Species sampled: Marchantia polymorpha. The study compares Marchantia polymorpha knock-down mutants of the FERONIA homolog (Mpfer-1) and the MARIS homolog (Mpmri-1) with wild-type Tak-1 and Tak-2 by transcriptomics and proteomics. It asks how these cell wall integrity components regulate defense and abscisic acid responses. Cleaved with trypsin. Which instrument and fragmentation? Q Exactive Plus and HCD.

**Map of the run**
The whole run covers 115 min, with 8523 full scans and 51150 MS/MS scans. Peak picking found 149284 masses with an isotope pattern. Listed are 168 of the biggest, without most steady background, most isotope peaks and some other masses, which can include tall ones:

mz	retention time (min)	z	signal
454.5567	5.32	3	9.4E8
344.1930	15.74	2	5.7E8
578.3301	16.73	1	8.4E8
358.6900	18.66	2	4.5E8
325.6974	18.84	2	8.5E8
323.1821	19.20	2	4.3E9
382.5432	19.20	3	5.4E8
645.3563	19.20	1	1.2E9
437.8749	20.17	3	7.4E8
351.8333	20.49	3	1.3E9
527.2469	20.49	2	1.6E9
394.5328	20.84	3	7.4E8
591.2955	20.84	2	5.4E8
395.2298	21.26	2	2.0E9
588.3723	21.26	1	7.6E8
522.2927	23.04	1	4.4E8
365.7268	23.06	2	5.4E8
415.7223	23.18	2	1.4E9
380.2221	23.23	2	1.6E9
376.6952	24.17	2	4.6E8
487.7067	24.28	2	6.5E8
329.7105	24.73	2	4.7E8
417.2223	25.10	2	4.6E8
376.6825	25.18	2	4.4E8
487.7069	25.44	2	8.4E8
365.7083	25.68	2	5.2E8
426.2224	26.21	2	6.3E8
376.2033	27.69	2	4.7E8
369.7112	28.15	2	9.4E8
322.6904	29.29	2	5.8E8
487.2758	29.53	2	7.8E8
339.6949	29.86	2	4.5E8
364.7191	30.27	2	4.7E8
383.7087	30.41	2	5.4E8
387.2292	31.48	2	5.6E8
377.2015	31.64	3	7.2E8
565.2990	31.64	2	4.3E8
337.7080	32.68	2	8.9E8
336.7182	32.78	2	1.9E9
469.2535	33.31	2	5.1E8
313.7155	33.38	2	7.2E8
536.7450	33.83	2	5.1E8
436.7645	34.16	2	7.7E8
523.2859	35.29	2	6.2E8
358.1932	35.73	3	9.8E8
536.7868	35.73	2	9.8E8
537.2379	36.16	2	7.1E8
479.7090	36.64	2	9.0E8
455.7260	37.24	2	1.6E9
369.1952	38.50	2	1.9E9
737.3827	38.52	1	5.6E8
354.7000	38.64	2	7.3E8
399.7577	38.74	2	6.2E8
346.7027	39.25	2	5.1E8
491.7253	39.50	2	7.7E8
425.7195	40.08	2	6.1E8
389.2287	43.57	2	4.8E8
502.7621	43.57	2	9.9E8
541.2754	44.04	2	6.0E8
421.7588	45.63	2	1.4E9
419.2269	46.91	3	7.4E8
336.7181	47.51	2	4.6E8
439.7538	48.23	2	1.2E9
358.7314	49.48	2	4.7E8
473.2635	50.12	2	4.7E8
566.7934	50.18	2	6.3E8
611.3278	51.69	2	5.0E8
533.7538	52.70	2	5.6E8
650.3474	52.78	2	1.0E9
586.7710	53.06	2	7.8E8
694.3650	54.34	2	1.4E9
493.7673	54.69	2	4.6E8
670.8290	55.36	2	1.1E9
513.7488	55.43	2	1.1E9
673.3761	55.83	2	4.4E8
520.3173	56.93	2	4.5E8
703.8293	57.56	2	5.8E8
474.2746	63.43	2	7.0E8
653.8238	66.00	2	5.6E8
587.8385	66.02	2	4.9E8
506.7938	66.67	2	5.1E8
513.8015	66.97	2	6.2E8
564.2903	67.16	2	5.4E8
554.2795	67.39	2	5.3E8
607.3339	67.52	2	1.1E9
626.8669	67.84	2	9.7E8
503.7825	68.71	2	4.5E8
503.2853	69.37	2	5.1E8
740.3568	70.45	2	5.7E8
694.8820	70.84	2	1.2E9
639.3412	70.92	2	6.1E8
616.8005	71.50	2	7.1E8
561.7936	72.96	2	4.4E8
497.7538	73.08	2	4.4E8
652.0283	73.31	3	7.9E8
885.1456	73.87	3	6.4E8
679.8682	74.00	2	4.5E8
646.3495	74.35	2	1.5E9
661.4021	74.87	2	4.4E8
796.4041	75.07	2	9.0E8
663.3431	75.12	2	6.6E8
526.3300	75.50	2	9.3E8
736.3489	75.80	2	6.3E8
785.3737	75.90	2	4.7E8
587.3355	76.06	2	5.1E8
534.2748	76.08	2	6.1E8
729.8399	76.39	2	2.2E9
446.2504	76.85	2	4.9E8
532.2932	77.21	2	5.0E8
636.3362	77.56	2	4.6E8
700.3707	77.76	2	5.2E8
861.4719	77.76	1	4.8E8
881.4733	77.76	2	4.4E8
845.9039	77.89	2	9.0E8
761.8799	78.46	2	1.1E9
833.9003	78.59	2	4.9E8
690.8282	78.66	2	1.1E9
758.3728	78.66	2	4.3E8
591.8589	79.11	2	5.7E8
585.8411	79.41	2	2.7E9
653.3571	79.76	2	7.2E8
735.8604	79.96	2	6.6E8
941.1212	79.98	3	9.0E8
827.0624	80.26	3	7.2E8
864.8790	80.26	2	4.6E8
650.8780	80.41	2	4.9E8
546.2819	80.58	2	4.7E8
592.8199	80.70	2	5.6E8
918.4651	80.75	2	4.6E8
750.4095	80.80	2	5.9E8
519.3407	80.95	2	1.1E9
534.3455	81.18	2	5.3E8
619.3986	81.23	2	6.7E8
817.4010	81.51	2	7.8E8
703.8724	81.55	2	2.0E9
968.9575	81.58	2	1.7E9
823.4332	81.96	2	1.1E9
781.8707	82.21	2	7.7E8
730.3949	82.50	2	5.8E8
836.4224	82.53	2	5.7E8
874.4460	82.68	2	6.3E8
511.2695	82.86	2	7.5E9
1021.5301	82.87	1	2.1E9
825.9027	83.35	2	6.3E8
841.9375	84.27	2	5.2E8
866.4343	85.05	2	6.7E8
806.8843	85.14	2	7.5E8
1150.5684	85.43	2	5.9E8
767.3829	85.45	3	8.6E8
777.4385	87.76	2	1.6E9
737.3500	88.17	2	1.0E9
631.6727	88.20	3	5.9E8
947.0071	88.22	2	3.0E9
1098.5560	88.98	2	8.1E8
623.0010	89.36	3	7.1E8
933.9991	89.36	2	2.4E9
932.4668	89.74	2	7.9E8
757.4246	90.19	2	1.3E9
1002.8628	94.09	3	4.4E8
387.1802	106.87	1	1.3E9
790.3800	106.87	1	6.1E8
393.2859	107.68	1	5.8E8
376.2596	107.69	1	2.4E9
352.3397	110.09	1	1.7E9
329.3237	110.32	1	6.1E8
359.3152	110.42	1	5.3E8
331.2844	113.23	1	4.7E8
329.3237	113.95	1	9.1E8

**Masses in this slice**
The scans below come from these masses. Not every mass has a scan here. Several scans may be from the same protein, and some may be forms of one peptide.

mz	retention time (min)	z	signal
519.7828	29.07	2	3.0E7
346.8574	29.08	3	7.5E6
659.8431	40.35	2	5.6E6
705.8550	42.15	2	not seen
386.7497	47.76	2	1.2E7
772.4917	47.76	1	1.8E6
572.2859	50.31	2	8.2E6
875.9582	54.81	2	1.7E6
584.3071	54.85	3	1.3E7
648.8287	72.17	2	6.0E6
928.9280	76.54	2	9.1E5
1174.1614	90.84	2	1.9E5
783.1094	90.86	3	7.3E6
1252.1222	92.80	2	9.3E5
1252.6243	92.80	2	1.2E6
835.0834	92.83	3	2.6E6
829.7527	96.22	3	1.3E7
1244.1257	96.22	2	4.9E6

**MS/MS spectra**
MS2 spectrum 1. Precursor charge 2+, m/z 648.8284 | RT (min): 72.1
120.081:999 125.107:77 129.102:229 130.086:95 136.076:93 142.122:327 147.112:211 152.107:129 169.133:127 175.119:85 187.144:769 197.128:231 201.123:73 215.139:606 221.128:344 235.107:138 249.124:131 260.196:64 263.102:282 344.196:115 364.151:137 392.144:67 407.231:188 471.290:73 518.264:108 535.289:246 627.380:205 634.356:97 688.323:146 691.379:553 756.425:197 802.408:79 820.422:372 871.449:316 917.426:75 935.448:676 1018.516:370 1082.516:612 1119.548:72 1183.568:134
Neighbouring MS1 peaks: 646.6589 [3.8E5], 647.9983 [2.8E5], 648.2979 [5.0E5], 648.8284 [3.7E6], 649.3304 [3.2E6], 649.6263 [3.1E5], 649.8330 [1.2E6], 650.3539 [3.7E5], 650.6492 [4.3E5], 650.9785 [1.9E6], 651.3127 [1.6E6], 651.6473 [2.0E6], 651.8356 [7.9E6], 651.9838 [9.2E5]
First choice: LTFDEGVQM[Oxidation]LK
Reliability: very high
Lower-ranked matches: -
What each peak is: 120.081 = immonium F; 129.102 = y1-H2O; 130.086 = y1-NH3; 147.112 = y1; 187.144 = a2; 197.128 = b2-H2O; 215.139 = b2; 221.128 = TF-CO internal; 235.107 = FD-CO internal; 249.124 = TF internal; 260.196 = y2; 263.102 = FD internal; 344.196 = b3-H2O; 364.151 = TFD internal; 392.144 = FDE internal; 407.231 = y3; 471.290 = y4-CH4SO; 518.264 = y4-NH3; 535.289 = y4; 627.380 = y6-CH4SO; 634.356 = y5; 691.379 = y6; 756.425 = y7-CH4SO; 802.408 = y7-H2O; 820.422 = y7; 871.449 = y8-CH4SO; 935.448 = y8; 1018.516 = y9-CH4SO; 1082.516 = y9; 1183.568 = y10

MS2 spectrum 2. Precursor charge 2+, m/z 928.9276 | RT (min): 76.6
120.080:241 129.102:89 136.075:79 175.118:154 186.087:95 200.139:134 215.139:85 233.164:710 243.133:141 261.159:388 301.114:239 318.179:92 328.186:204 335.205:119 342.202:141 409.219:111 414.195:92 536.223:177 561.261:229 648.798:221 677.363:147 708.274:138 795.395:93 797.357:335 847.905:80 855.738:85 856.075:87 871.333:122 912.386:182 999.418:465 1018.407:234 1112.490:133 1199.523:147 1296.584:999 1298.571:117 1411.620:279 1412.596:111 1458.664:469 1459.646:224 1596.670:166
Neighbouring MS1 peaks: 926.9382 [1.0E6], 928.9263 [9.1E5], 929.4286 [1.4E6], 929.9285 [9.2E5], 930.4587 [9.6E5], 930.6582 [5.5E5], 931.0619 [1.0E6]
First choice: FIGQDPSISDGAMEYAR
Reliability: very high
Lower-ranked matches: -
What each peak is: 120.080 = immonium F; 136.075 = immonium Y; 175.118 = y1; 186.087 = GQ internal; 233.164 = a2; 261.159 = b2; 301.114 = GQD internal; 318.179 = b3; 409.219 = y3; 414.195 = IGQD internal; 561.261 = b5; 648.798 = y12^2+; 797.357 = y7; 912.386 = y8; 999.418 = y9; 1112.490 = y10; 1199.523 = y11; 1296.584 = y12; 1411.620 = y13; 1596.670 = y15

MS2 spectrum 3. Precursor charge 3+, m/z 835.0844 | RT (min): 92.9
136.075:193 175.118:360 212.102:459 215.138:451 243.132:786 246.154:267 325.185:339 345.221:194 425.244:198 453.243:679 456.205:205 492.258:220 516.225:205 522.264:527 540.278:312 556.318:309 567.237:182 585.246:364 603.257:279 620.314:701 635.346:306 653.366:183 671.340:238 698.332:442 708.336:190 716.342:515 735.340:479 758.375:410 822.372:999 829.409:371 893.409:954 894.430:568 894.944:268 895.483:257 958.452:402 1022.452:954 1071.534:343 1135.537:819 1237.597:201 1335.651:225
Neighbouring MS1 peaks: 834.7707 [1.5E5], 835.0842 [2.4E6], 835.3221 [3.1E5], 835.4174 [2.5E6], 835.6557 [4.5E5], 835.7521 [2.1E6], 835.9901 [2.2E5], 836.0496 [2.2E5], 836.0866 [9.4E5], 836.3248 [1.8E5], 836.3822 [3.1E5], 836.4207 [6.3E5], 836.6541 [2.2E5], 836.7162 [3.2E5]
First choice: IESADSIPNLQSILEASDGAM[Oxidation]VAR
Reliability: very high
Lower-ranked matches: -
What each peak is: 175.118 = y1; 212.102 = PN internal; 215.138 = a2; 243.132 = b2; 246.154 = y2; 325.185 = IPN internal; 345.221 = y3; 453.243 = PNLQ internal; 492.258 = y4; 516.225 = b5; 540.278 = PNLQS internal; 556.318 = y6-CH4SO; 585.246 = b6-H2O; 603.257 = b6; 620.314 = y6; 671.340 = y7-CH4SO; 698.332 = b7-H2O; 716.342 = b7; 735.340 = y7; 758.375 = y8-CH4SO; 822.372 = y8; 829.409 = prec-NH3^3+; 893.409 = y9; 958.452 = y10-CH4SO; 1022.452 = y10; 1071.534 = y11-CH4SO; 1135.537 = y11; 1237.597 = b12-H2O; 1335.651 = y13

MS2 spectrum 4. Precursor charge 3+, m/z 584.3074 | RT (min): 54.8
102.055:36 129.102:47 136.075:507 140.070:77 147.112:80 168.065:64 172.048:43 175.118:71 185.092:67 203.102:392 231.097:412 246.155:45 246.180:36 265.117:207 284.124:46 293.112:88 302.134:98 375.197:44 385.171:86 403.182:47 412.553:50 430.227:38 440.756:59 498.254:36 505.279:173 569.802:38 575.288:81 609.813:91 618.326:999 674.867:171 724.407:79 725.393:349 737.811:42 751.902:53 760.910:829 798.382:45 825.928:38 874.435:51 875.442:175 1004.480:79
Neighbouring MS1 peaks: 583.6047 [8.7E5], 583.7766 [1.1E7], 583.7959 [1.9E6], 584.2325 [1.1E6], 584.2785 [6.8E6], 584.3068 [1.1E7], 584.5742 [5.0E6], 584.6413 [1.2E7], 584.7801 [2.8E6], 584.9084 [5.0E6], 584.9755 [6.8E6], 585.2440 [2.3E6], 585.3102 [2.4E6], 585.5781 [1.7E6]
First choice: TEATLPEERPPANLGR
Reliability: very high
Lower-ranked matches: -
What each peak is: 102.055 = immonium E; 175.118 = y1; 203.102 = a2; 231.097 = b2; 284.124 = b3-H2O; 302.134 = b3; 385.171 = b4-H2O; 403.182 = b4; 440.756 = y8^2+; 498.254 = b5-H2O; 505.279 = y9^2+; 569.802 = y10^2+; 609.813 = y11-NH3^2+; 618.326 = y11^2+; 674.867 = y12^2+; 724.407 = y7; 725.393 = y13^2+; 751.902 = y14-H2O^2+; 760.910 = y14^2+

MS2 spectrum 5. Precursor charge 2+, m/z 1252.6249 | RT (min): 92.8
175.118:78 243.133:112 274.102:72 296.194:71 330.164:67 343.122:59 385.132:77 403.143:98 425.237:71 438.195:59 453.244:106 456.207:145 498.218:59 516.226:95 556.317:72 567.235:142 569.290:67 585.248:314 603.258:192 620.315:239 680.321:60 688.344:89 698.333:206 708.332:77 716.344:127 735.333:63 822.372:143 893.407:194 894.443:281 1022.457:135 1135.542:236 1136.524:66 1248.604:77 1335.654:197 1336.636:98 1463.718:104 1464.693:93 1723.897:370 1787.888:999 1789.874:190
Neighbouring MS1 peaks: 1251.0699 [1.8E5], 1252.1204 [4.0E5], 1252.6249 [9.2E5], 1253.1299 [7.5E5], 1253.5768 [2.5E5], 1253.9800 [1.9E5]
First choice: IESADSIPNLQSILEASDGAM[Oxidation]VAR at M+1
Reliability: very high
Lower-ranked matches: -
What each peak is: 175.118 = y1; 243.133 = b2; 274.102 = SAD internal; 330.164 = b3; 403.143 = ESAD internal; 453.244 = PNLQ internal; 498.218 = b5-H2O; 516.226 = b5; 556.317 = y6-CH4SO; 585.248 = b6-H2O; 603.258 = b6; 620.315 = y6; 688.344 = a7; 698.333 = b7-H2O; 716.344 = b7; 735.333 = y7; 822.372 = y8; 893.407 = y9; 894.443 = y17^2+; 1022.457 = y10; 1135.542 = y11; 1248.604 = y12; 1335.654 = y13; 1463.718 = y14; 1723.897 = y17-CH4SO; 1787.888 = y17

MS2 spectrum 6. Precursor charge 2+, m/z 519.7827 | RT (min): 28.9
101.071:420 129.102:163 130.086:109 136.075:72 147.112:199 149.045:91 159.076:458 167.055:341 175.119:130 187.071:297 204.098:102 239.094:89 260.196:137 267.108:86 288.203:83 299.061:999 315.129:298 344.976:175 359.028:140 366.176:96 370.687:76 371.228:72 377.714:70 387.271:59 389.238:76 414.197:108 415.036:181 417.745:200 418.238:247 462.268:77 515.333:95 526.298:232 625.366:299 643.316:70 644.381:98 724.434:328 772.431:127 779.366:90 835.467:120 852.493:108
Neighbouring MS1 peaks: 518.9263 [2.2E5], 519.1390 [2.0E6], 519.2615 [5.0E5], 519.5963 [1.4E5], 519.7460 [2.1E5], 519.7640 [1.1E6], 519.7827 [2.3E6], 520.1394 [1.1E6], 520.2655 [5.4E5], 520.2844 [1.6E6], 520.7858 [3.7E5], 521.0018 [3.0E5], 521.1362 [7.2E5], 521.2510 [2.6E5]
First choice: DAQVVHELK
Reliability: very high
Lower-ranked matches: -
What each peak is: 101.071 = immonium Q; 129.102 = y1-H2O; 130.086 = y1-NH3; 147.112 = y1; 159.076 = a2; 187.071 = b2; 260.196 = y2; 267.108 = HE internal; 315.129 = b3; 366.176 = VHE internal; 371.228 = y3-H2O; 389.238 = y3; 414.197 = b4; 417.745 = y7-H2O^2+; 418.238 = y7-NH3^2+; 462.268 = y8^2+; 526.298 = y4; 625.366 = y5; 724.434 = y6; 779.366 = b7; 835.467 = y7-NH3; 852.493 = y7

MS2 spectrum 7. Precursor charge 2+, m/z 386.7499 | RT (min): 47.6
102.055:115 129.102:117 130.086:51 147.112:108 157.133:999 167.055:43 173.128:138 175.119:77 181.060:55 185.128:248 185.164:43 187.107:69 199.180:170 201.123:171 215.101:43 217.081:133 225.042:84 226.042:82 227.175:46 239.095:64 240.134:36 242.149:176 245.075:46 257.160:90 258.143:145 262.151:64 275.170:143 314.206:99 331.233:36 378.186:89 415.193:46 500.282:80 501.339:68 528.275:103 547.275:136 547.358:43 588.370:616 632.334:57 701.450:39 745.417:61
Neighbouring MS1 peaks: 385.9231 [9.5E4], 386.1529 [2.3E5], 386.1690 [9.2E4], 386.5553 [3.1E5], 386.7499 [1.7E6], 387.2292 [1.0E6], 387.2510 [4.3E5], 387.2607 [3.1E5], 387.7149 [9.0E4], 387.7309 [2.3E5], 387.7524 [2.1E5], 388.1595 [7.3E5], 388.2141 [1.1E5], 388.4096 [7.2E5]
First choice: ALSILQK
Reliability: high
Lower-ranked matches: -
What each peak is: 129.102 = y1-H2O; 130.086 = y1-NH3; 147.112 = y1; 157.133 = a2; 173.128 = LS-CO internal; 185.128 = b2; 199.180 = IL-CO internal; 201.123 = LS internal; 227.175 = IL internal; 242.149 = LQ internal; 257.160 = y2-H2O; 258.143 = y2-NH3; 275.170 = y2; 314.206 = LSI internal; 501.339 = y4; 588.370 = y5; 701.450 = y6

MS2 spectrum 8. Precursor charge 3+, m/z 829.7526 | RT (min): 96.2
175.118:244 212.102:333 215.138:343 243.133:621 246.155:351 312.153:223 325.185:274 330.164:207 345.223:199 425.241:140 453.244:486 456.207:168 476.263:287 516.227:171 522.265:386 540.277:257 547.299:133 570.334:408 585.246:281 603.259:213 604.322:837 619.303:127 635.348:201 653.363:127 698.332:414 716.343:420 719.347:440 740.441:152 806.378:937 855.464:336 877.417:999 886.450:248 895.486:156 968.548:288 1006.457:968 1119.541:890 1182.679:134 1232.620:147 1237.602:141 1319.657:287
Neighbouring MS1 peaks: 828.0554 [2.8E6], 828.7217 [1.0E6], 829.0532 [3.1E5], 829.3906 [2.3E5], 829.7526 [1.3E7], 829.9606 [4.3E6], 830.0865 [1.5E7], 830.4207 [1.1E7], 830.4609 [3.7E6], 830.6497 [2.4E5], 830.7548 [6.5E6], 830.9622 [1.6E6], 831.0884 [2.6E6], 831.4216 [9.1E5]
Against scan 3, the neutral mass is about 16.00 Da lighter. Recurring here: scan 3's b2, b5, b6, b7, y1, y2 and y3. Shifted by that mass: that scan's y4 to 476.263, y6 to 604.322, y7 to 719.347, y8 to 806.378, y9 to 877.417.
First choice: IESADSIPNLQSILEASDGAMVAR
Reliability: very high
Lower-ranked matches: -
What each peak is: 175.118 = y1; 212.102 = PN internal; 215.138 = a2; 243.133 = b2; 246.155 = y2; 312.153 = b3-H2O; 325.185 = IPN internal; 330.164 = b3; 345.223 = y3; 453.244 = PNLQ internal; 476.263 = y4; 516.227 = b5; 540.277 = PNLQS internal; 547.299 = y5; 585.246 = b6-H2O; 603.259 = b6; 604.322 = y6; 653.363 = PNLQSI internal; 698.332 = b7-H2O; 716.343 = b7; 719.347 = y7; 806.378 = y8; 877.417 = y9; 886.450 = y17^2+; 1006.457 = y10; 1119.541 = y11; 1232.620 = y12; 1237.602 = b12-H2O; 1319.657 = y13
Probably mixed in: DTLFTLIDAVPAQVR, 2+, precursor 829.96. Ions: 570.334 = y5; 740.441 = y7; 855.464 = y8; 968.548 = y9; 1182.679 = y11

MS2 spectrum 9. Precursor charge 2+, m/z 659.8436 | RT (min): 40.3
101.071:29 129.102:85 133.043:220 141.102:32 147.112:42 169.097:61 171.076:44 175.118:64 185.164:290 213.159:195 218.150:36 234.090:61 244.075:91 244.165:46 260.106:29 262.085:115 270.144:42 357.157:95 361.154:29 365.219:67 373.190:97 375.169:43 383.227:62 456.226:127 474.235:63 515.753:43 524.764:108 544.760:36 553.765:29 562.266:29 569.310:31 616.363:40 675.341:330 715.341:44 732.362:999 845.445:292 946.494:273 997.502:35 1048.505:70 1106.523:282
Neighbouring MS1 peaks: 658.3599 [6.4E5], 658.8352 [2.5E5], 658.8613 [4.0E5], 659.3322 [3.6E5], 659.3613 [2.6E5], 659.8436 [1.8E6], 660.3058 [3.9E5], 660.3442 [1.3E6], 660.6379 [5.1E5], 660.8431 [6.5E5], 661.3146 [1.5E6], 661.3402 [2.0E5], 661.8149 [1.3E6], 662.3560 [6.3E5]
First choice: IVC[Carbamidomethyl]TIGPTSNTR
Reliability: very high
Lower-ranked matches: -
What each peak is: 133.043 = immonium C(cam); 175.118 = y1; 185.164 = a2; 213.159 = b2; 234.090 = C[Carbamidomethyl]T-CO internal; 244.075 = C[Carbamidomethyl]T-H2O internal; 260.106 = VC[Carbamidomethyl] internal; 262.085 = C[Carbamidomethyl]T internal; 357.157 = C[Carbamidomethyl]TI-H2O internal; 361.154 = VC[Carbamidomethyl]T internal; 373.190 = b3; 375.169 = C[Carbamidomethyl]TI internal; 456.226 = b4-H2O; 474.235 = b4; 544.760 = y10-H2O^2+; 553.765 = y10^2+; 569.310 = b5-H2O; 675.341 = y6; 715.341 = y7-NH3; 732.362 = y7; 845.445 = y8; 946.494 = y9; 1106.523 = y10

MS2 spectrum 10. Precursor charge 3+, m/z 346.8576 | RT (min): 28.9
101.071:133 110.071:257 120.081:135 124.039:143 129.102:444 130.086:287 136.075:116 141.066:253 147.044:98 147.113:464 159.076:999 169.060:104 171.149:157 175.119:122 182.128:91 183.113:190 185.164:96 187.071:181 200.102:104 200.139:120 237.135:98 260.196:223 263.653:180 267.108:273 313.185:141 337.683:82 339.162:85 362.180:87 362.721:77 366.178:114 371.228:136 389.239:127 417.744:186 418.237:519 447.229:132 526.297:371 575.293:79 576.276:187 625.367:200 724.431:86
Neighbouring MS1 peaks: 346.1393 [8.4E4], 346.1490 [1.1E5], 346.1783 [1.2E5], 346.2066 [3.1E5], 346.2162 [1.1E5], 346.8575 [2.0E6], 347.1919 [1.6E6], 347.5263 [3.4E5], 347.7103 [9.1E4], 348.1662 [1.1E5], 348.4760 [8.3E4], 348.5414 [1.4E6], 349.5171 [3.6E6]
Same neutral mass as scan 6, in a different charge state and at about the same time. Shared peaks include that scan's b2, y1, y2, y3, y4, y5 and y6.
First choice: DAQVVHELK
Reliability: very high
Lower-ranked matches: -
What each peak is: 101.071 = immonium Q; 110.071 = immonium H; 129.102 = y1-H2O; 130.086 = y1-NH3; 147.113 = y1; 159.076 = a2; 169.060 = b2-H2O; 187.071 = b2; 200.102 = AQ internal; 237.135 = VH internal; 260.196 = y2; 263.653 = y4^2+; 267.108 = HE internal; 313.185 = y5^2+; 362.721 = y6^2+; 366.178 = VHE internal; 371.228 = y3-H2O; 389.239 = y3; 417.744 = y7-H2O^2+; 418.237 = y7-NH3^2+; 526.297 = y4; 625.367 = y5; 724.431 = y6

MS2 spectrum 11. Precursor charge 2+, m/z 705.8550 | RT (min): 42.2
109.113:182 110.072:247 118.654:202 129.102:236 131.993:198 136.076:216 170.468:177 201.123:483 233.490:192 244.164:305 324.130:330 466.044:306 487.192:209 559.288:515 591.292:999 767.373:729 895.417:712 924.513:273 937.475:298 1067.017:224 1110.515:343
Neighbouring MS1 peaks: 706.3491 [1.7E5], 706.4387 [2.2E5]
First choice: DAHYIEPGVANPK
Reliability: moderate
Lower-ranked matches: -
What each peak is: 110.072 = immonium H; 129.102 = y1-H2O; 136.076 = immonium Y; 244.164 = y2; 324.130 = b3; 487.192 = b4; 924.513 = y9

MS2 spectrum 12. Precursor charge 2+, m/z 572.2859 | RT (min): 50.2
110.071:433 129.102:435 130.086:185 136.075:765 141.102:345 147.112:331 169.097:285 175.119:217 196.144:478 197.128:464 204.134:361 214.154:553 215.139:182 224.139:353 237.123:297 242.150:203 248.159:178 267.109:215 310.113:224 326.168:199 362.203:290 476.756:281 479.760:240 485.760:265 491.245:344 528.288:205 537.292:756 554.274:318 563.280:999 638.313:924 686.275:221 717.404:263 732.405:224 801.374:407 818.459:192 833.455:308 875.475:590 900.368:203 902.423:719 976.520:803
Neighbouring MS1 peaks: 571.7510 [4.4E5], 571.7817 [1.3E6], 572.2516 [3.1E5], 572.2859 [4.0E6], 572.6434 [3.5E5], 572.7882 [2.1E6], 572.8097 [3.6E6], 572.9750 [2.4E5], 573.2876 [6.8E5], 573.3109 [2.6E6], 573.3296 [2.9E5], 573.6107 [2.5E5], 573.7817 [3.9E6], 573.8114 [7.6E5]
First choice: QLTYFENTK
Reliability: very high
Lower-ranked matches: -
What each peak is: 129.102 = y1-H2O; 130.086 = y1-NH3; 136.075 = immonium Y; 147.112 = y1; 197.128 = LT-H2O internal; 214.154 = a2; 215.139 = LT internal; 224.139 = b2-H2O; 237.123 = y4-H2O^2+; 242.150 = b2; 248.159 = y2; 326.168 = b3-NH3; 362.203 = y3; 491.245 = y4; 563.280 = prec-H2O^2+; 638.313 = y5; 801.374 = y6; 902.423 = y7
Probably mixed in: APTGTGC[Carbamidomethyl]VLLR, 2+, precursor 572.81. Ions: 169.097 = b2; 175.119 = y1; 717.404 = y6; 818.459 = y7; 875.475 = y8; 976.520 = y9

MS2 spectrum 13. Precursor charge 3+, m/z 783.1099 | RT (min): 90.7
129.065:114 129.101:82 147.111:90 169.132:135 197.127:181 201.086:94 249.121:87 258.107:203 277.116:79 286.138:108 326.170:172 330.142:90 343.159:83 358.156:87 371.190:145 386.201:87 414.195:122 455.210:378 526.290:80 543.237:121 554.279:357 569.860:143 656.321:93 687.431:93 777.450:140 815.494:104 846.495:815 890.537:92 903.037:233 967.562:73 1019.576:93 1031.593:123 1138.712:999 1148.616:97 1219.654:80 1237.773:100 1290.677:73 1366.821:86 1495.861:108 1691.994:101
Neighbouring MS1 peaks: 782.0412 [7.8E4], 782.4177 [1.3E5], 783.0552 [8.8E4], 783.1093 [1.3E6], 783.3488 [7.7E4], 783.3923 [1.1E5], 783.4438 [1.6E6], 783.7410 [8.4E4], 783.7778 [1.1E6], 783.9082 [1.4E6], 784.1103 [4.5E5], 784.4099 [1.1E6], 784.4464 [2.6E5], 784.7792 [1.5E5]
First choice: GDLGAELPVEEVPLLQGEIIKK
Reliability: very high
Lower-ranked matches: -
What each peak is: 129.065 = GA internal; 129.101 = y1-H2O; 147.111 = y1; 169.132 = PV-CO internal; 197.127 = PV internal; 201.086 = AE internal; 258.107 = GAE internal; 286.138 = b3; 326.170 = PVE internal; 343.159 = b4; 358.156 = VEE internal; 371.190 = LGAE internal; 386.201 = a5; 414.195 = b5; 455.210 = PVEE internal; 543.237 = b6; 554.279 = PVEEV internal; 569.860 = y10^2+; 656.321 = b7; 687.431 = y6; 815.494 = y7; 846.495 = y15^2+; 903.037 = y16^2+; 967.562 = y17^2+; 1031.593 = y19^2+; 1138.712 = y10; 1237.773 = y11; 1366.821 = y12; 1495.861 = y13; 1691.994 = y15
Probably mixed in: EFAAEEISSMVLIK, 2+, precursor 783.91. Ions: 277.116 = b2; 777.450 = y7; 890.537 = y8; 1019.576 = y9; 1148.616 = y10; 1219.654 = y11

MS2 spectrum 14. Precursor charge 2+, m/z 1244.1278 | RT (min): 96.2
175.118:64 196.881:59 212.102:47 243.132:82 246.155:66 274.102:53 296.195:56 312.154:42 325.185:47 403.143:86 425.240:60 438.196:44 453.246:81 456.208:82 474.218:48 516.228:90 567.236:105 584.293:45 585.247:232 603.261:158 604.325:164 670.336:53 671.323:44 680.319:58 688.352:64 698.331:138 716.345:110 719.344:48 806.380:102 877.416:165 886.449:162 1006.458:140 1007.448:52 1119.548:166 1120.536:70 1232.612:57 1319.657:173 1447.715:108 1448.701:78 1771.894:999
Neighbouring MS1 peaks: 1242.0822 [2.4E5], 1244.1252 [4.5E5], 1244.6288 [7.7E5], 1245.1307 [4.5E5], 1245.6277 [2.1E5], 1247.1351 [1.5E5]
Same neutral mass as scan 8, in a different charge state and at about the same time. Recurring here: scan 8's y7, y8, y9, y10, y11, y12, y13 and y17^2+.
First choice: IESADSIPNLQSILEASDGAMVAR
Reliability: very high
Lower-ranked matches: -
What each peak is: 175.118 = y1; 212.102 = PN internal; 243.132 = b2; 246.155 = y2; 274.102 = SAD internal; 312.154 = b3-H2O; 325.185 = IPN internal; 403.143 = ESAD internal; 453.246 = PNLQ internal; 516.228 = b5; 585.247 = b6-H2O; 603.261 = b6; 604.325 = y6; 688.352 = a7; 698.331 = b7-H2O; 716.345 = b7; 719.344 = y7; 806.380 = y8; 877.416 = y9; 886.449 = y17^2+; 1006.458 = y10; 1119.548 = y11; 1232.612 = y12; 1319.657 = y13; 1447.715 = y14; 1771.894 = y17

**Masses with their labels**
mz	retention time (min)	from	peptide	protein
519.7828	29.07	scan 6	DAQVVHELK	Pyruvate kinase (A0AAF6BUR0)
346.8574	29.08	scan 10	DAQVVHELK	Pyruvate kinase (A0AAF6BUR0)
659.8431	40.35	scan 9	IVC[Carbamidomethyl]TIGPTSNTR	Pyruvate kinase (A0AAF6BUR0)
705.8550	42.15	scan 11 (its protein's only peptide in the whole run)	DAHYIEPGVANPK (uncertain)	Dicer-like protein 4 (A0AAF6BYI6), if the peptide is right (rests on one peptide)
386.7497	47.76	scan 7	ALSILQK	Pyruvate kinase (A0AAF6BUR0)
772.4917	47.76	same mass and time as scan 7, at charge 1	ALSILQK	Pyruvate kinase (A0AAF6BUR0)
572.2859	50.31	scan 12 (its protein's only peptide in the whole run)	QLTYFENTK	GDSL esterase/lipase (A0A2R6XJF0) (rests on one peptide)
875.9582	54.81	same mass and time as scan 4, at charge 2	TEATLPEERPPANLGR	Pyruvate kinase (A0AAF6BUR0)
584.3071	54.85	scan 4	TEATLPEERPPANLGR	Pyruvate kinase (A0AAF6BUR0)
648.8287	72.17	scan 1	LTFDEGVQM[Oxidation]LK	aspartate--tRNA ligase (A0AAF6B867)
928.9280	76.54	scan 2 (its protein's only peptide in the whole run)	FIGQDPSISDGAMEYAR	Protein DETOXIFICATION (A0A176WKX0) (rests on one peptide)
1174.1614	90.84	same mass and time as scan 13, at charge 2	GDLGAELPVEEVPLLQGEIIKK	Pyruvate kinase (A0AAF6BUR0)
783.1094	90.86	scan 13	GDLGAELPVEEVPLLQGEIIKK	Pyruvate kinase (A0AAF6BUR0)
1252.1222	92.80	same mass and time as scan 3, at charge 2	IESADSIPNLQSILEASDGAM[Oxidation]VAR	Pyruvate kinase (A0AAF6BUR0)
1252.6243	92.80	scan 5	IESADSIPNLQSILEASDGAM[Oxidation]VAR at M+1	Pyruvate kinase (A0AAF6BUR0)
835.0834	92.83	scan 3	IESADSIPNLQSILEASDGAM[Oxidation]VAR	Pyruvate kinase (A0AAF6BUR0)
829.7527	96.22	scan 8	IESADSIPNLQSILEASDGAMVAR	Pyruvate kinase (A0AAF6BUR0)
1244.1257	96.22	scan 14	IESADSIPNLQSILEASDGAMVAR	Pyruvate kinase (A0AAF6BUR0)

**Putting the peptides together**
- Scans 3, 4, 5, 6, 7, 8, 9, 10, 13 and 14: 6 peptides of Pyruvate kinase (Mp_7g00420, A0AAF6BUR0). These scans cover residues 127-138, 315-323, 339-384, 453-468 and 552-558 of its 603 residues.